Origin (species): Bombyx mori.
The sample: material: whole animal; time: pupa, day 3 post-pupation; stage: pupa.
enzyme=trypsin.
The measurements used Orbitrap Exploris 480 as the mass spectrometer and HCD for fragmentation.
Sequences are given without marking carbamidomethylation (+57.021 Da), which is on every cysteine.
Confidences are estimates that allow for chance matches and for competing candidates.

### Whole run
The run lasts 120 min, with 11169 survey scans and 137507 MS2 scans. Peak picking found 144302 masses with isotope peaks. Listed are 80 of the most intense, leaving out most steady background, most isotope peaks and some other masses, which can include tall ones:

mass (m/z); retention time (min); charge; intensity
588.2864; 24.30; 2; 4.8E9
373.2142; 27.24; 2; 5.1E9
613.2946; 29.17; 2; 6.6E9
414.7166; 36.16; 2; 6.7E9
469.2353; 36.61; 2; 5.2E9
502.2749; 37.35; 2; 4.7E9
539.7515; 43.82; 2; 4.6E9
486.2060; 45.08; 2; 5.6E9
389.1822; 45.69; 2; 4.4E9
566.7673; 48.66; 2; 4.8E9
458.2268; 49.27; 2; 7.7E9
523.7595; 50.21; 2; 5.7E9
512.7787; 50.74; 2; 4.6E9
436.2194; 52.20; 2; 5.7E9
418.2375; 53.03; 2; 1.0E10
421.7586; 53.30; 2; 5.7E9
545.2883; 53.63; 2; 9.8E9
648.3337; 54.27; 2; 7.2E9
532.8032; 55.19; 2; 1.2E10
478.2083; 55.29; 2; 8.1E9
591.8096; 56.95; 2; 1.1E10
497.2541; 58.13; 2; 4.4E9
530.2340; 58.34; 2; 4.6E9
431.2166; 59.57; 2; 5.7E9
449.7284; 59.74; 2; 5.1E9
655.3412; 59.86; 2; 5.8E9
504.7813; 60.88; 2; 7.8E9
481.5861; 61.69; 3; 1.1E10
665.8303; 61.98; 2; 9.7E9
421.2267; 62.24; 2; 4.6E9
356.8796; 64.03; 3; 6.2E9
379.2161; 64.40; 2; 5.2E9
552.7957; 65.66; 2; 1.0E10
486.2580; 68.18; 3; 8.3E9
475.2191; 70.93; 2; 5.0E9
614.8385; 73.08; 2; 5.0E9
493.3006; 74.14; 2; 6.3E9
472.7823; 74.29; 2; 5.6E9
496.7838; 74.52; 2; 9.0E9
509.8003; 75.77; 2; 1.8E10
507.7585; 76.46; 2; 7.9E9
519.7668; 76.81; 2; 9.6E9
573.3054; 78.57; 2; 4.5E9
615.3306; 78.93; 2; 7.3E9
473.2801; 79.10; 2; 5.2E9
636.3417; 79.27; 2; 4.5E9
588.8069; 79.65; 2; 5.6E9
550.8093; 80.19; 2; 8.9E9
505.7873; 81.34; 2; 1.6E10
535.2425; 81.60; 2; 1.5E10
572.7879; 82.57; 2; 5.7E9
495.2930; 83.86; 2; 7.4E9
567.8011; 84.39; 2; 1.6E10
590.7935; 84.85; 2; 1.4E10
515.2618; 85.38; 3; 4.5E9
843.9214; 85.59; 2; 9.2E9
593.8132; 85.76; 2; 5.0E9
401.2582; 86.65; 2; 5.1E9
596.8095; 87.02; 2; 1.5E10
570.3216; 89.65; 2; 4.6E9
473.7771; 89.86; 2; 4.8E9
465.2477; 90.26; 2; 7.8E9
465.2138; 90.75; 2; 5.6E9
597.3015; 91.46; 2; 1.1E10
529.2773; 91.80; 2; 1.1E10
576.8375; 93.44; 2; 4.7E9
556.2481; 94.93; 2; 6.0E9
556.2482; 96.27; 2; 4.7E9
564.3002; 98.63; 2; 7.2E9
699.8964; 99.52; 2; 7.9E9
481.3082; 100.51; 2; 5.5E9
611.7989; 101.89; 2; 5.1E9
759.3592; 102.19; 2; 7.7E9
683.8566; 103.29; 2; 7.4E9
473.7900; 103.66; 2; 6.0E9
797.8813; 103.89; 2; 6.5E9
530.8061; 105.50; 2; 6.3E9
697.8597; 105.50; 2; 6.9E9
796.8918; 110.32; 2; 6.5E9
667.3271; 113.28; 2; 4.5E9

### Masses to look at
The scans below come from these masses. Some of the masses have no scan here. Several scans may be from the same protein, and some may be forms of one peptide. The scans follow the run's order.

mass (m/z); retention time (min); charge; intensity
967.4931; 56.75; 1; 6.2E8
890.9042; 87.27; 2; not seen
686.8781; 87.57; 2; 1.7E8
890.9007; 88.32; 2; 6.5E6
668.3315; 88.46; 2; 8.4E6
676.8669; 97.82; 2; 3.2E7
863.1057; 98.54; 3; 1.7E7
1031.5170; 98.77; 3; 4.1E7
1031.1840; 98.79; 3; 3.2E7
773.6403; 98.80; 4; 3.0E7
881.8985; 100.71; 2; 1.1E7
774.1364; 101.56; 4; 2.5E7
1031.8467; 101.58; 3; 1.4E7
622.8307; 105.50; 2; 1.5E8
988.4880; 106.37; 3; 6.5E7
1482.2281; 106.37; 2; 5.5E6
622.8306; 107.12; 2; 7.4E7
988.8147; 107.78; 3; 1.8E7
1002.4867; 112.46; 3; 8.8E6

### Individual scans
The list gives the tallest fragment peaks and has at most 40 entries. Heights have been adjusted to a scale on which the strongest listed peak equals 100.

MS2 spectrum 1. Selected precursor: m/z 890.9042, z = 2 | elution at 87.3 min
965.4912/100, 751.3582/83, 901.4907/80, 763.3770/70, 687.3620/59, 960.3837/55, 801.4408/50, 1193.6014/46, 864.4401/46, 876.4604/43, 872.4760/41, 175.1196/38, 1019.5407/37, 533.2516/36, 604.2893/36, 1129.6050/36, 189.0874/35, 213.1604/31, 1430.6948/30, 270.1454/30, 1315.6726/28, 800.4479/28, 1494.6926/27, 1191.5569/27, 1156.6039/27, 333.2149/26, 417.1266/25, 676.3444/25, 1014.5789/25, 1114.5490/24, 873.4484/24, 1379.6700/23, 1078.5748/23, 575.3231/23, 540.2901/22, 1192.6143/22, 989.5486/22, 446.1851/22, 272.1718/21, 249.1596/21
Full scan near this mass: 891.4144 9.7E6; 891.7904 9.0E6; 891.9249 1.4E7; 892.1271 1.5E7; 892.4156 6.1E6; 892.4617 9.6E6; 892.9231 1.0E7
Suggested sequence: ENSN[+0.9840]DEQQLFGELTR (0.20); or EN[+0.9840]SNDEQQLFGELTR (0.15); or MREAMSRVCDAAMPR (0.15)
Protein: 30K protein 24 (101735775, H9B457), if the peptide is right
Labelled peaks for the first candidate:
mz,ion
175.1196,y1 +R
575.3231,y5

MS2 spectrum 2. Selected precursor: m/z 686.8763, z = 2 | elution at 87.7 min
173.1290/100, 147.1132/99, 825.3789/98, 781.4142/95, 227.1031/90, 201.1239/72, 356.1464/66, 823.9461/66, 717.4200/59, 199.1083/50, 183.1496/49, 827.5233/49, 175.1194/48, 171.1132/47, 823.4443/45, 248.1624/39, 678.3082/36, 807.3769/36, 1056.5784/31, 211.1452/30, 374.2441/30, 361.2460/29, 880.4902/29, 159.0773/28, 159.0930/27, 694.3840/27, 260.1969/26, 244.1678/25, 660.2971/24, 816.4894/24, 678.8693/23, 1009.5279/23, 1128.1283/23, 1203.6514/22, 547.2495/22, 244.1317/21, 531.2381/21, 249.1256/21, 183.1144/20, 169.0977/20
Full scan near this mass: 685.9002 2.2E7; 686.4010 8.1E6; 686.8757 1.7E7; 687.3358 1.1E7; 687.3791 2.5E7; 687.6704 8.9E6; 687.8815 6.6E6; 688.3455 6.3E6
Suggested sequence: [+42.0106]-KFNDPIEINLK (0.35)
Protein: 30K protein 24 (101735775, H9B457), if the peptide is right
Labelled peaks:
mz,ion
147.1132,y1 +K
260.1969,y2 +L
374.2441,y3 +N
171.1132,b1 +[+42.0106]-K
547.2495,b4 +FND

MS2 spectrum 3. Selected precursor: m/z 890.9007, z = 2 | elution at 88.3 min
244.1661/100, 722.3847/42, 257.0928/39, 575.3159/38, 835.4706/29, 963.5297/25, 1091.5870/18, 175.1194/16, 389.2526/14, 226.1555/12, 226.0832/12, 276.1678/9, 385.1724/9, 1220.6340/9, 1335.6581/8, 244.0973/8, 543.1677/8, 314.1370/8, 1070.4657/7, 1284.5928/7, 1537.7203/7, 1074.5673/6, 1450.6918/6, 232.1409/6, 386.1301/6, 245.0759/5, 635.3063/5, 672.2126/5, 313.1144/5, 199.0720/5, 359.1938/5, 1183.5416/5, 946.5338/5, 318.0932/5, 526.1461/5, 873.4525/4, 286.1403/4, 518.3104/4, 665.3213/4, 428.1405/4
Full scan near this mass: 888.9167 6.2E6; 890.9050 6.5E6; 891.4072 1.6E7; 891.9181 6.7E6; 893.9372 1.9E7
Suggested sequence: ENSN[+0.9840]DEQQLFGELTR (0.99)
Protein: 30K protein 24 (101735775, H9B457)
Labelled peaks:
mz,ion
175.1194,y1 +R
276.1678,y2 +T
389.2526,y3 +L
575.3159,y5 +GE
722.3847,y6 +F
835.4706,y7 +L
963.5297,y8 +Q
1091.5870,y9 +Q
1220.6340,y10 +E
1335.6581,y11 +D
1450.6918,y12 +N[+0.9840]
1537.7203,y13 +S
244.0973,b2 +EN
1074.5673,y9-NH3
226.0832,b2-H2O
313.1144,b3-H2O
428.1405,b4-H2O
543.1677,b5-H2O
672.2126,b6-H2O
245.0759,int DE
318.0932,int SN[+0.9840]D

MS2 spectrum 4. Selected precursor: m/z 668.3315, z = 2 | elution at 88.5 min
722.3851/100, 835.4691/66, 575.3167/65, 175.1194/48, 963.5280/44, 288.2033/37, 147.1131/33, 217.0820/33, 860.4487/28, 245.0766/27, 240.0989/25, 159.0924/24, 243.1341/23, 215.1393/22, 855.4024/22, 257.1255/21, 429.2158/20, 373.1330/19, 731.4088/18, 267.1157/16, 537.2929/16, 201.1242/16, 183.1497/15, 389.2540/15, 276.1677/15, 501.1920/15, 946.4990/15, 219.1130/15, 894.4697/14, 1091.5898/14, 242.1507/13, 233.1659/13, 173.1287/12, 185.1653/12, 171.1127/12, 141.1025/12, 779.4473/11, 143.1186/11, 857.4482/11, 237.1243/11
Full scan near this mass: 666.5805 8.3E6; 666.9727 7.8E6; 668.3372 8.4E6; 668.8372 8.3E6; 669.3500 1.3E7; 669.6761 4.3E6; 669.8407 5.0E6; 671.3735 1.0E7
Compared with scan 3, this peptide measures about 445.14 Da lighter. Shared peaks include that scan's y1, y2, y3, y5, y6, y7, y8 and y9.
Suggested sequence: DEQQLFGELTR (0.99)
Protein: 30K protein 24 (101735775, H9B457)
Labelled peaks:
mz,ion
175.1194,y1 +R
276.1677,y2 +T
389.2540,y3 +L
575.3167,y5 +GE
722.3851,y6 +F
835.4691,y7 +L
963.5280,y8 +Q
1091.5898,y9 +Q
245.0766,b2 +DE
373.1330,b3 +Q
501.1920,b4 +Q
946.4990,y8-NH3
537.2929,y9-H2O 2+
217.0820,a2
215.1393,int LT
242.1507,int QL
243.1341,int EL
257.1255,int QQ

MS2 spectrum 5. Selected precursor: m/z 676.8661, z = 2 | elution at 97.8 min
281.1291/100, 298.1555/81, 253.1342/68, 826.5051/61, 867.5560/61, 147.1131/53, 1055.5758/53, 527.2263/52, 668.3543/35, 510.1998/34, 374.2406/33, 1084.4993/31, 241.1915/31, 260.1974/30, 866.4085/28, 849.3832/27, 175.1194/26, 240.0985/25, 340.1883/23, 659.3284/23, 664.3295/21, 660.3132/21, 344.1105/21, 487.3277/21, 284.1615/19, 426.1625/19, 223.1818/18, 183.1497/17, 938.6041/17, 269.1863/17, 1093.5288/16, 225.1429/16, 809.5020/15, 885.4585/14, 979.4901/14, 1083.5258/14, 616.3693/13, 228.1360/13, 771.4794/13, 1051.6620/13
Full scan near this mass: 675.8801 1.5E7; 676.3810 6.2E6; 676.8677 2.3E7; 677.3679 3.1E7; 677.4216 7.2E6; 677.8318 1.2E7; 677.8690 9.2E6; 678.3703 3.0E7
Suggested sequence: no reliable match

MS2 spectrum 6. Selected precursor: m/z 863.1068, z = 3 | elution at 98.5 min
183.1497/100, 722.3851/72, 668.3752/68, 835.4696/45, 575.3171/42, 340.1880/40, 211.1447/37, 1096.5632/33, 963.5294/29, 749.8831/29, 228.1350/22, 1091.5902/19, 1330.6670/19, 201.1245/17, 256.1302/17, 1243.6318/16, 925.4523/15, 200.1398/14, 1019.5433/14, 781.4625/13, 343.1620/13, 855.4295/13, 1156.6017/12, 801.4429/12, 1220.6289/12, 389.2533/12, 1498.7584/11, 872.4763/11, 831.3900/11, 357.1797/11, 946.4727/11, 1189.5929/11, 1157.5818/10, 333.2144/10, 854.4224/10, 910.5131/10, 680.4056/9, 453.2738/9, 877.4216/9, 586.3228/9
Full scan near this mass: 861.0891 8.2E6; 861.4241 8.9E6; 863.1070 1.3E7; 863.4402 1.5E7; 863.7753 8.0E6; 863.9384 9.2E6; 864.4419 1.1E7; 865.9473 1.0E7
Relative to scan 4, the neutral mass is about 1251.65 Da heavier. Recurring here: scan 4's y3, y5, y6, y7, y8 and y9.
Suggested sequence: PIEINLKENSNDEQQLFGELTR (0.99)
Protein: 30K protein 24 (101735775, H9B457)
Labelled peaks:
mz,ion
389.2533,y3 +LTR
575.3171,y5 +GE
722.3851,y6 +F
835.4696,y7 +L
963.5294,y8 +Q
1091.5902,y9 +Q
1220.6289,y10 +E
211.1447,b2 +PI
340.1880,b3 +E
453.2738,b4 +I
680.4056,b6 +NL
183.1497,a2
200.1398,int IN-CO
228.1350,int IN
357.1797,int EIN

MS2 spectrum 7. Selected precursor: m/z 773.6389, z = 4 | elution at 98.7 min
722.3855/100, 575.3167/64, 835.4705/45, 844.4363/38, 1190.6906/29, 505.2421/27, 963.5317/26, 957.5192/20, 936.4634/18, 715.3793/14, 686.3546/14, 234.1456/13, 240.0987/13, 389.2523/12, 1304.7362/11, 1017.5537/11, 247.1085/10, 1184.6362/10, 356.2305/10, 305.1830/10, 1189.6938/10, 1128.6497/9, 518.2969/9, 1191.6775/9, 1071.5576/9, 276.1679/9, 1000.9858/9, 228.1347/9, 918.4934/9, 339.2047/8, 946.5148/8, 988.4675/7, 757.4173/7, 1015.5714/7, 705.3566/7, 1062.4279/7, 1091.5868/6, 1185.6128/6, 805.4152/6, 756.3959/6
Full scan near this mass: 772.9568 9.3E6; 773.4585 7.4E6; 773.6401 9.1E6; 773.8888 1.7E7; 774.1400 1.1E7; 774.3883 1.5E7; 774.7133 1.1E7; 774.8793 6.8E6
Against scan 6, this peptide measures about 504.23 Da heavier. Shared peaks include scan 6's y3, y5, y6, y7, y8 and y9. Shifted by that mass: that scan's b2 to 715.3793 (b6 here), b6 to 1184.6362 (b10 here).
Suggested sequence: KFNDPIEINLKENSNDEQQLFGELTR (0.99)
Protein: 30K protein 24 (101735775, H9B457)
Labelled peaks:
mz,ion
389.2523,y3 +LTR
518.2969,y4 +E
575.3167,y5 +G
722.3855,y6 +F
835.4705,y7 +L
963.5317,y8 +Q
1091.5868,y9 +Q
505.2421,b4
715.3793,b6 +PI
1071.5576,b9 +EIN
1184.6362,b10 +L
936.4634,b16 2+
1000.9858,b17 2+ +E
705.3566,y6-NH3
228.1347,int IN
356.2305,int NLK

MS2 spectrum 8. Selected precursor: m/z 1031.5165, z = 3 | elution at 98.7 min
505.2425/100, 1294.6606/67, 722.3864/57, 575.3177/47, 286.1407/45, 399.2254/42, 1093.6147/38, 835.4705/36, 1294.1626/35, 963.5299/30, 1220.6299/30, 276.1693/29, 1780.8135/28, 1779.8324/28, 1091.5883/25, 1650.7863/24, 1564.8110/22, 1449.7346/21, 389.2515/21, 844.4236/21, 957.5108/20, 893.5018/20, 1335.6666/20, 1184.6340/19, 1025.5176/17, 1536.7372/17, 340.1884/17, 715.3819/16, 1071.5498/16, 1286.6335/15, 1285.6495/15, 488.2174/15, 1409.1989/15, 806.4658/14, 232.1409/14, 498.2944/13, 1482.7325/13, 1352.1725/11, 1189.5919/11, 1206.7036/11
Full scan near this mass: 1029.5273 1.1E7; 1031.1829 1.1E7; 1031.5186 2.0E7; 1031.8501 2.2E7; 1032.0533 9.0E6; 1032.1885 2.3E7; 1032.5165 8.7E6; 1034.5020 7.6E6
Relative to scan 7, the neutral mass is about 1.00 Da heavier. The peaks in common include that scan's b9, b10, y3, y5, y6, y7, y8 and y9.
Suggested sequence: KFNDPIEINLKEN[+0.9840]SNDEQQLFGELTR (0.55); or KFNDPIEINLKENSNDEQQLFGELTR picked at isotope +1 (0.25); or KFNDPIEINLKENSN[+0.9840]DEQQLFGELTR (0.10)
Deamidation and a 13C precursor both add about 1 Da.
Protein: 30K protein 24 (101735775, H9B457)
Labelled peaks for the first candidate:
mz,ion
389.2515,y3 +LTR
575.3177,y5 +GE
722.3864,y6 +F
835.4705,y7 +L
963.5299,y8 +Q
1091.5883,y9 +Q
1220.6299,y10 +E
1335.6666,y11 +D
1536.7372,y13 +SN
1780.8135,y15 +EN[+0.9840]
1189.5919,y20 2+
1294.6606,y22 2+ +PI
1352.1725,y23 2+ +D
1482.7325,y25 2+ +FN
276.1693,b2 +KF
505.2425,b4 +ND
715.3819,b6 +PI
844.4236,b7 +E
957.5108,b8 +I
1071.5498,b9 +N
1184.6340,b10 +L
1409.1989,b24 2+
1285.6495,y22-H2O 2+
488.2174,b4-NH3
1025.5176,prec-H2O 3+
340.1884,int PIE

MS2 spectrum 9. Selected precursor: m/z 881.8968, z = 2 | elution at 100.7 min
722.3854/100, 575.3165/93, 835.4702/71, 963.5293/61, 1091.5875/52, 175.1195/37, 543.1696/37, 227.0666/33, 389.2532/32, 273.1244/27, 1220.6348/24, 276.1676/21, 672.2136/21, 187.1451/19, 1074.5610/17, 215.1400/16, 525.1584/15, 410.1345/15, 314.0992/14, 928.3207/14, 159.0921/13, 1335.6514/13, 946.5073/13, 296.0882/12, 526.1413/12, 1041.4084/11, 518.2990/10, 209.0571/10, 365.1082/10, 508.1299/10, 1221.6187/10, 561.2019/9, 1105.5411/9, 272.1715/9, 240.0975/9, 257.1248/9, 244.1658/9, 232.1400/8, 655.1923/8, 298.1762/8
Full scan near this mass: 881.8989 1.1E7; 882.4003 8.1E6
Against scan 3, the neutral mass is about 18.01 Da lighter. Recurring here: scan 3's y3, y5, y6, y7, y8, y9, y10 and y11.
Suggested sequence: EN[-17.0265]SNDEQQLFGELTR (0.75)
Protein: 30K protein 24 (101735775, H9B457), if the peptide is right
Labelled peaks:
mz,ion
175.1195,y1 +R
276.1676,y2 +T
389.2532,y3 +L
518.2990,y4 +E
575.3165,y5 +G
722.3854,y6 +F
835.4702,y7 +L
963.5293,y8 +Q
1091.5875,y9 +Q
1220.6348,y10 +E
1335.6514,y11 +D
227.0666,b2 +EN[-17.0265]
314.0992,b3 +S
543.1696,b5 +ND
672.2136,b6 +E
1041.4084,b9 +QQL
946.5073,y8-NH3
1074.5610,y9-NH3
209.0571,b2-H2O
296.0882,b3-H2O
410.1345,b4-H2O
525.1584,b5-H2O
526.1413,b5-NH3
655.1923,b6-NH3
187.1451,int LT-CO
215.1400,int LT
257.1248,int QQ

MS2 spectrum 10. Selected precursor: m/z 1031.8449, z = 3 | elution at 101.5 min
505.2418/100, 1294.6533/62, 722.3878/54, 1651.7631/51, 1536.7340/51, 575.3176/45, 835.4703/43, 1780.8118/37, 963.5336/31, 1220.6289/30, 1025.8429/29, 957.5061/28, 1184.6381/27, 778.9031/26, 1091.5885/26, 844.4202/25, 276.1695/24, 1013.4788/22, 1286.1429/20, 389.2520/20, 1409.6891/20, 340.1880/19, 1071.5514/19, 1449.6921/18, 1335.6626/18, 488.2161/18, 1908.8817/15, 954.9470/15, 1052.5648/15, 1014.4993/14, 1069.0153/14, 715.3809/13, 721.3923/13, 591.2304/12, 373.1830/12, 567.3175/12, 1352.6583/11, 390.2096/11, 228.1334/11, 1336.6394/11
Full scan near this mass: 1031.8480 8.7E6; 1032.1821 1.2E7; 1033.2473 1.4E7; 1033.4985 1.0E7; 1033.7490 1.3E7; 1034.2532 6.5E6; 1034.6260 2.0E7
Suggested sequence: KFNDPIEINLKEN[+0.9840]SNDEQQLFGELTR picked at isotope +1 (0.90)
Protein: 30K protein 24 (101735775, H9B457)
Labelled peaks:
mz,ion
389.2520,y3 +LTR
575.3176,y5 +GE
722.3878,y6 +F
835.4703,y7 +L
963.5336,y8 +Q
1091.5885,y9 +Q
1220.6289,y10 +E
1335.6626,y11 +D
1449.6921,y12 +N
1536.7340,y13 +S
1651.7631,y14 +N[+0.9840]
1780.8118,y15 +E
1908.8817,y16 +K
954.9470,y16 2+
1294.6533,y22 2+
276.1695,b2 +KF
390.2096,b3 +N
505.2418,b4 +D
715.3809,b6 +PI
844.4202,b7 +E
957.5061,b8 +I
1071.5514,b9 +N
1184.6381,b10 +L
721.3923,b12 2+ +KE
778.9031,b13 2+ +N[+0.9840]
1352.6583,b23 2+
1286.1429,y22-NH3 2+
373.1830,b3-NH3
488.2161,b4-NH3
1025.8429,prec-NH3 3+
228.1334,int IN
340.1880,int PIE
567.3175,int PIEIN

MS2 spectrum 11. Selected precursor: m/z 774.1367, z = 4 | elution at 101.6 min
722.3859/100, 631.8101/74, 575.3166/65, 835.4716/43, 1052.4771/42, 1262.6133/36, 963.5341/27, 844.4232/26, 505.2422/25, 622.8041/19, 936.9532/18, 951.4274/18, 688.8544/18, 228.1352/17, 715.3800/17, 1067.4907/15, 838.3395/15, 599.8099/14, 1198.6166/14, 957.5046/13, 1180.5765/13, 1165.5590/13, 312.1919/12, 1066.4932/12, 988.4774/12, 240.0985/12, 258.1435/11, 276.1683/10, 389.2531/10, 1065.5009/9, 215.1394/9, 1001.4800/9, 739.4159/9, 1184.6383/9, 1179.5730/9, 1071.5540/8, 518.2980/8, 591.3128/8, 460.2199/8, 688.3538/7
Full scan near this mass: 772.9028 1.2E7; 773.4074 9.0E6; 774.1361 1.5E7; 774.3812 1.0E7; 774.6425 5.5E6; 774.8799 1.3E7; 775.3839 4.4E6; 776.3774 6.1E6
Suggested sequence: KFNDPIEINLKEN[+0.9840]SNDEQQLFGELTR picked at isotope +1 (0.50); or KFNDPIEINLKENSN[+0.9840]DEQQLFGELTR picked at isotope +1 (0.40)
Protein: 30K protein 24 (101735775, H9B457)
Labelled peaks for the first candidate:
mz,ion
389.2531,y3 +LTR
518.2980,y4 +E
575.3166,y5 +G
722.3859,y6 +F
835.4716,y7 +L
963.5341,y8 +Q
276.1683,b2 +KF
505.2422,b4 +ND
715.3800,b6 +PI
844.4232,b7 +E
957.5046,b8 +I
1071.5540,b9 +N
1184.6383,b10 +L
936.9532,b16 2+
1001.4800,b17 2+ +E
1065.5009,b18 2+ +Q
1180.5765,y20-H2O 2+
215.1394,int LT
228.1352,int IN
258.1435,int KE

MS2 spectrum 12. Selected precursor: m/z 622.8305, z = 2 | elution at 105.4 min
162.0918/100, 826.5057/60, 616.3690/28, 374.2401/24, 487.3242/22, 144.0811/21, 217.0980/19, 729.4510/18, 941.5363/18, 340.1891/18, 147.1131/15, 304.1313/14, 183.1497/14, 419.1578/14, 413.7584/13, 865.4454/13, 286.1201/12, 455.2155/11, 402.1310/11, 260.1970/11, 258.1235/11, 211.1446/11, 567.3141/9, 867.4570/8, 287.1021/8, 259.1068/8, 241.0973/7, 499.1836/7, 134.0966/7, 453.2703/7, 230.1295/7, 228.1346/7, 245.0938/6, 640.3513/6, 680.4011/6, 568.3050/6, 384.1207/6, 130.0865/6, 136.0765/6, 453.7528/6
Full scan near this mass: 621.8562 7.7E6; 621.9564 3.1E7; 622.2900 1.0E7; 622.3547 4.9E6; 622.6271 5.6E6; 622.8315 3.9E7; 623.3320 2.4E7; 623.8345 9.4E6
Suggested sequence: [+42.0106]-FNDPIEINLK (0.75)
Protein: 30K protein 24 (101735775, H9B457), if the peptide is right
Labelled peaks:
mz,ion
147.1131,y1 +K
260.1970,y2 +L
374.2401,y3 +N
487.3242,y4 +I
616.3690,y5 +E
729.4510,y6 +I
826.5057,y7 +P
413.7584,y7 2+
941.5363,y8 +D
304.1313,b2 +[+42.0106]-FN
419.1578,b3 +D
130.0865,y1-NH3
286.1201,b2-H2O
287.1021,b2-NH3
402.1310,b3-NH3
499.1836,b4-NH3
162.0918,a1
183.1497,int PI-CO
211.1446,int PI
228.1346,int IN
340.1891,int PIE
453.2703,int PIEI
455.2155,int DPIE
567.3141,int PIEIN
680.4011,int PIEINL

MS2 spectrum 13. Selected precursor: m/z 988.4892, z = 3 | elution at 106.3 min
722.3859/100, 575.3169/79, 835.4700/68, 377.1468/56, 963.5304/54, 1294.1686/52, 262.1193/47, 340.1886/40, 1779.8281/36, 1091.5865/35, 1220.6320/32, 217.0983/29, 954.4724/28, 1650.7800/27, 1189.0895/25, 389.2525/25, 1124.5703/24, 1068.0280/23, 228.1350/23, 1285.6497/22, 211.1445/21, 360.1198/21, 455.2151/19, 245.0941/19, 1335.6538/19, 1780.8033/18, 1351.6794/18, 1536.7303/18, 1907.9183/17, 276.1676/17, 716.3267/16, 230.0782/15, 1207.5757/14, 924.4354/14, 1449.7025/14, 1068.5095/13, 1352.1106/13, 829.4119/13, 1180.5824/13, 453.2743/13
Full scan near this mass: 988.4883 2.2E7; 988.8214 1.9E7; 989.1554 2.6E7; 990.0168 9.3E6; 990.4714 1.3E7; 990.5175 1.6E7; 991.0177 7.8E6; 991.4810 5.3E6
Against scan 7, this peptide measures about 128.08 Da lighter. Shared peaks include scan 7's y3, y5, y6, y7, y8 and y9.
Suggested sequence: FNDPIEINLKENSNDEQQLFGELTR (0.99)
Protein: 30K protein 24 (101735775, H9B457)
Labelled peaks:
mz,ion
276.1676,y2 +TR
389.2525,y3 +L
575.3169,y5 +GE
722.3859,y6 +F
835.4700,y7 +L
963.5304,y8 +Q
1091.5865,y9 +Q
1220.6320,y10 +E
1335.6538,y11 +D
1449.7025,y12 +N
1536.7303,y13 +S
1650.7800,y14 +N
1779.8281,y15 +E
1907.9183,y16 +K
1068.0280,y18 2+ +NL
1124.5703,y19 2+ +I
1189.0895,y20 2+ +E
1294.1686,y22 2+ +PI
1351.6794,y23 2+ +D
262.1193,b2 +FN
377.1468,b3 +D
716.3267,b6 +PIE
829.4119,b7 +I
1180.5824,y20-NH3 2+
1285.6497,y22-NH3 2+
245.0941,b2-NH3
360.1198,b3-NH3
211.1445,int PI
228.1350,int IN
230.0782,int ND
340.1886,int PIE
453.2743,int PIEI
455.2151,int DPIE

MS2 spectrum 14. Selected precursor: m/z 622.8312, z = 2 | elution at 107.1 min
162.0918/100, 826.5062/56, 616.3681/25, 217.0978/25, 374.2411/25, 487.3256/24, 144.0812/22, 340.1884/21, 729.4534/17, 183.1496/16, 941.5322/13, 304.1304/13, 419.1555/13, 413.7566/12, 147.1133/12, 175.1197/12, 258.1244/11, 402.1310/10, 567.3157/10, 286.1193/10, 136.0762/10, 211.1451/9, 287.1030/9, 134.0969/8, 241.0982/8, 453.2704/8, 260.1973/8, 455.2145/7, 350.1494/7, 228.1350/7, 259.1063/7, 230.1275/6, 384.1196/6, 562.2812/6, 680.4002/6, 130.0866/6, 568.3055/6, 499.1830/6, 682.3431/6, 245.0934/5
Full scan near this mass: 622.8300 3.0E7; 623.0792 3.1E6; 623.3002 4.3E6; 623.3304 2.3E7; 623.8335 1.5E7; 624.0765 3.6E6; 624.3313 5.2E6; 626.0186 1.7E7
Suggested sequence: [+42.0106]-FNDPIEINLK (0.70)
Protein: 30K protein 24 (101735775, H9B457), if the peptide is right
Labelled peaks:
mz,ion
147.1133,y1 +K
260.1973,y2 +L
374.2411,y3 +N
487.3256,y4 +I
616.3681,y5 +E
729.4534,y6 +I
826.5062,y7 +P
413.7566,y7 2+
941.5322,y8 +D
304.1304,b2 +[+42.0106]-FN
419.1555,b3 +D
130.0866,y1-NH3
286.1193,b2-H2O
287.1030,b2-NH3
402.1310,b3-NH3
499.1830,b4-NH3
162.0918,a1
183.1496,int PI-CO
211.1451,int PI
228.1350,int IN
340.1884,int PIE
453.2704,int PIEI
455.2145,int DPIE
567.3157,int PIEIN
680.4002,int PIEINL

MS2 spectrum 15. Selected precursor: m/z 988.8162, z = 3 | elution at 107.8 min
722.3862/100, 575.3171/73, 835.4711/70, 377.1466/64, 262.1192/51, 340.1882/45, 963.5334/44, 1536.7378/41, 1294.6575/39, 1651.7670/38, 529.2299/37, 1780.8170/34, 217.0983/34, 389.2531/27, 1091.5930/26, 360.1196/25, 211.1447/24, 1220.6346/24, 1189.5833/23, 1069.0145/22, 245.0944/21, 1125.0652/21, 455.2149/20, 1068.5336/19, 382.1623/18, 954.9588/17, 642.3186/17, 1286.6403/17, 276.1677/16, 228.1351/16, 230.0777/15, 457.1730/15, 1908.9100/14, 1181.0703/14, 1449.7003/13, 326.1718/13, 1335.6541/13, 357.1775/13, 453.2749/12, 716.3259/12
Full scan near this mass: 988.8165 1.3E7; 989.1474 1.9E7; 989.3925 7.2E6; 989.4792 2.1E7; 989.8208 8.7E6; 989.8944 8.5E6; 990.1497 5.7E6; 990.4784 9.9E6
Relative to scan 13, this peptide measures about 0.98 Da heavier. Recurring here: that scan's y6, y7, y8, y9, y10, y11, y12 and y13. Shifted by that mass, divided by the ion's charge: scan 13's y14 to 1651.7670, y15 to 1780.8170, y16 to 1908.9100, y18 2+ to 1068.5336, y19 2+ to 1125.0652.
Suggested sequence: FNDPIEINLKEN[+0.9840]SNDEQQLFGELTR (0.98)
Protein: 30K protein 24 (101735775, H9B457)
Labelled peaks:
mz,ion
276.1677,y2 +TR
389.2531,y3 +L
575.3171,y5 +GE
722.3862,y6 +F
835.4711,y7 +L
963.5334,y8 +Q
1091.5930,y9 +Q
1220.6346,y10 +E
1335.6541,y11 +D
1449.7003,y12 +N
1536.7378,y13 +S
1651.7670,y14 +N[+0.9840]
1780.8170,y15 +E
1908.9100,y16 +K
954.9588,y16 2+
1068.5336,y18 2+ +NL
1125.0652,y19 2+ +I
1189.5833,y20 2+ +E
1294.6575,y22 2+ +PI
262.1192,b2 +FN
377.1466,b3 +D
716.3259,b6 +PIE
1181.0703,y20-NH3 2+
245.0944,b2-NH3
360.1196,b3-NH3
457.1730,b4-NH3
211.1447,int PI
228.1351,int IN
230.0777,int ND
326.1718,int DPI
340.1882,int PIE
357.1775,int EIN
453.2749,int PIEI
455.2149,int DPIE

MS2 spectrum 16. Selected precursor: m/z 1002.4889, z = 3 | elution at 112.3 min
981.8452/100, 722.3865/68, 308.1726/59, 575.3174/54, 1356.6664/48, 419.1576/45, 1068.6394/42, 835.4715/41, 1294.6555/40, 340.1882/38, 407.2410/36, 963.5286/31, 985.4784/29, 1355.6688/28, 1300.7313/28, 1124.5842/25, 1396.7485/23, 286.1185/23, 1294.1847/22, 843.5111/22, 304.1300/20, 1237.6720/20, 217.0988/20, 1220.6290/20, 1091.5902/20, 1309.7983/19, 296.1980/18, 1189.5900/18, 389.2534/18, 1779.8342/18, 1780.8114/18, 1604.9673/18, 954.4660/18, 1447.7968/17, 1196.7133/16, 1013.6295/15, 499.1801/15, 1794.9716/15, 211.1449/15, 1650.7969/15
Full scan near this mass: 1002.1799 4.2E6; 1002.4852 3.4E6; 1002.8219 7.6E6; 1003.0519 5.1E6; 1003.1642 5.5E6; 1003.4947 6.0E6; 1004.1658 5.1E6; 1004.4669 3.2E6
Against scan 13, this peptide measures about 42.00 Da heavier. The peaks in common include scan 13's y6, y7, y8, y9, y10, y14, y15 and y19 2+.
Suggested sequence: [+42.0106]-FNDPIEINLKENSNDEQQLFGELTR (0.85)
Protein: 30K protein 24 (101735775, H9B457)
Labelled peaks:
mz,ion
389.2534,y3 +LTR
575.3174,y5 +GE
722.3865,y6 +F
835.4715,y7 +L
963.5286,y8 +Q
1091.5902,y9 +Q
1220.6290,y10 +E
1650.7969,y14
1779.8342,y15 +E
954.4660,y16 2+ +K
1124.5842,y19 2+ +INL
304.1300,b2 +[+42.0106]-FN
419.1576,b3 +D
985.4784,b8
286.1185,b2-H2O
499.1801,b4-NH3
1356.6664,b23-H2O 2+
211.1449,int PI
340.1882,int PIE

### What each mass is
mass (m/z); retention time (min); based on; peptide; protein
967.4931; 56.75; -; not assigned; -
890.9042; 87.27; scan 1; ENSN[+0.9840]DEQQLFGELTR (only a guess); 30K protein 24 (H9B457), if the peptide is right
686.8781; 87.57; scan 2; [+42.0106]-KFNDPIEINLK (only a guess); 30K protein 24 (H9B457), if the peptide is right
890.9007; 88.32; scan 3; ENSN[+0.9840]DEQQLFGELTR; 30K protein 24 (H9B457)
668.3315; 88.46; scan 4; DEQQLFGELTR; 30K protein 24 (H9B457)
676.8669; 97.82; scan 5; not assigned; -
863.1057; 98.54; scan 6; PIEINLKENSNDEQQLFGELTR; 30K protein 24 (H9B457)
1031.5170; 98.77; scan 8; KFNDPIEINLKEN[+0.9840]SNDEQQLFGELTR (uncertain); 30K protein 24 (H9B457)
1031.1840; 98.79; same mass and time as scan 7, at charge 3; KFNDPIEINLKENSNDEQQLFGELTR; 30K protein 24 (H9B457)
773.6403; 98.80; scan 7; KFNDPIEINLKENSNDEQQLFGELTR; 30K protein 24 (H9B457)
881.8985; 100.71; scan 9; EN[-17.0265]SNDEQQLFGELTR (uncertain); 30K protein 24 (H9B457), if the peptide is right
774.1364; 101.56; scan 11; KFNDPIEINLKEN[+0.9840]SNDEQQLFGELTR picked at isotope +1 (uncertain); 30K protein 24 (H9B457)
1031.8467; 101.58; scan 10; KFNDPIEINLKEN[+0.9840]SNDEQQLFGELTR picked at isotope +1; 30K protein 24 (H9B457)
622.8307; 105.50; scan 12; [+42.0106]-FNDPIEINLK (uncertain); 30K protein 24 (H9B457), if the peptide is right
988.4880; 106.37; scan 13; FNDPIEINLKENSNDEQQLFGELTR; 30K protein 24 (H9B457)
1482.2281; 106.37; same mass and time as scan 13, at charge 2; FNDPIEINLKENSNDEQQLFGELTR; 30K protein 24 (H9B457)
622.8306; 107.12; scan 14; [+42.0106]-FNDPIEINLK (uncertain); 30K protein 24 (H9B457), if the peptide is right
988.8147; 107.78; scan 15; FNDPIEINLKEN[+0.9840]SNDEQQLFGELTR; 30K protein 24 (H9B457)
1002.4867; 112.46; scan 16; [+42.0106]-FNDPIEINLKENSNDEQQLFGELTR; 30K protein 24 (H9B457)

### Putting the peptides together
- Scans 3, 4, 6, 7, 8, 10, 11, 13, 15 and 16: 5 peptides of 30K protein 24 (101735775, H9B457). These scans cover residues 204-229 of its 244 residues. Scans 1, 2, 9, 12 and 14 may belong here too.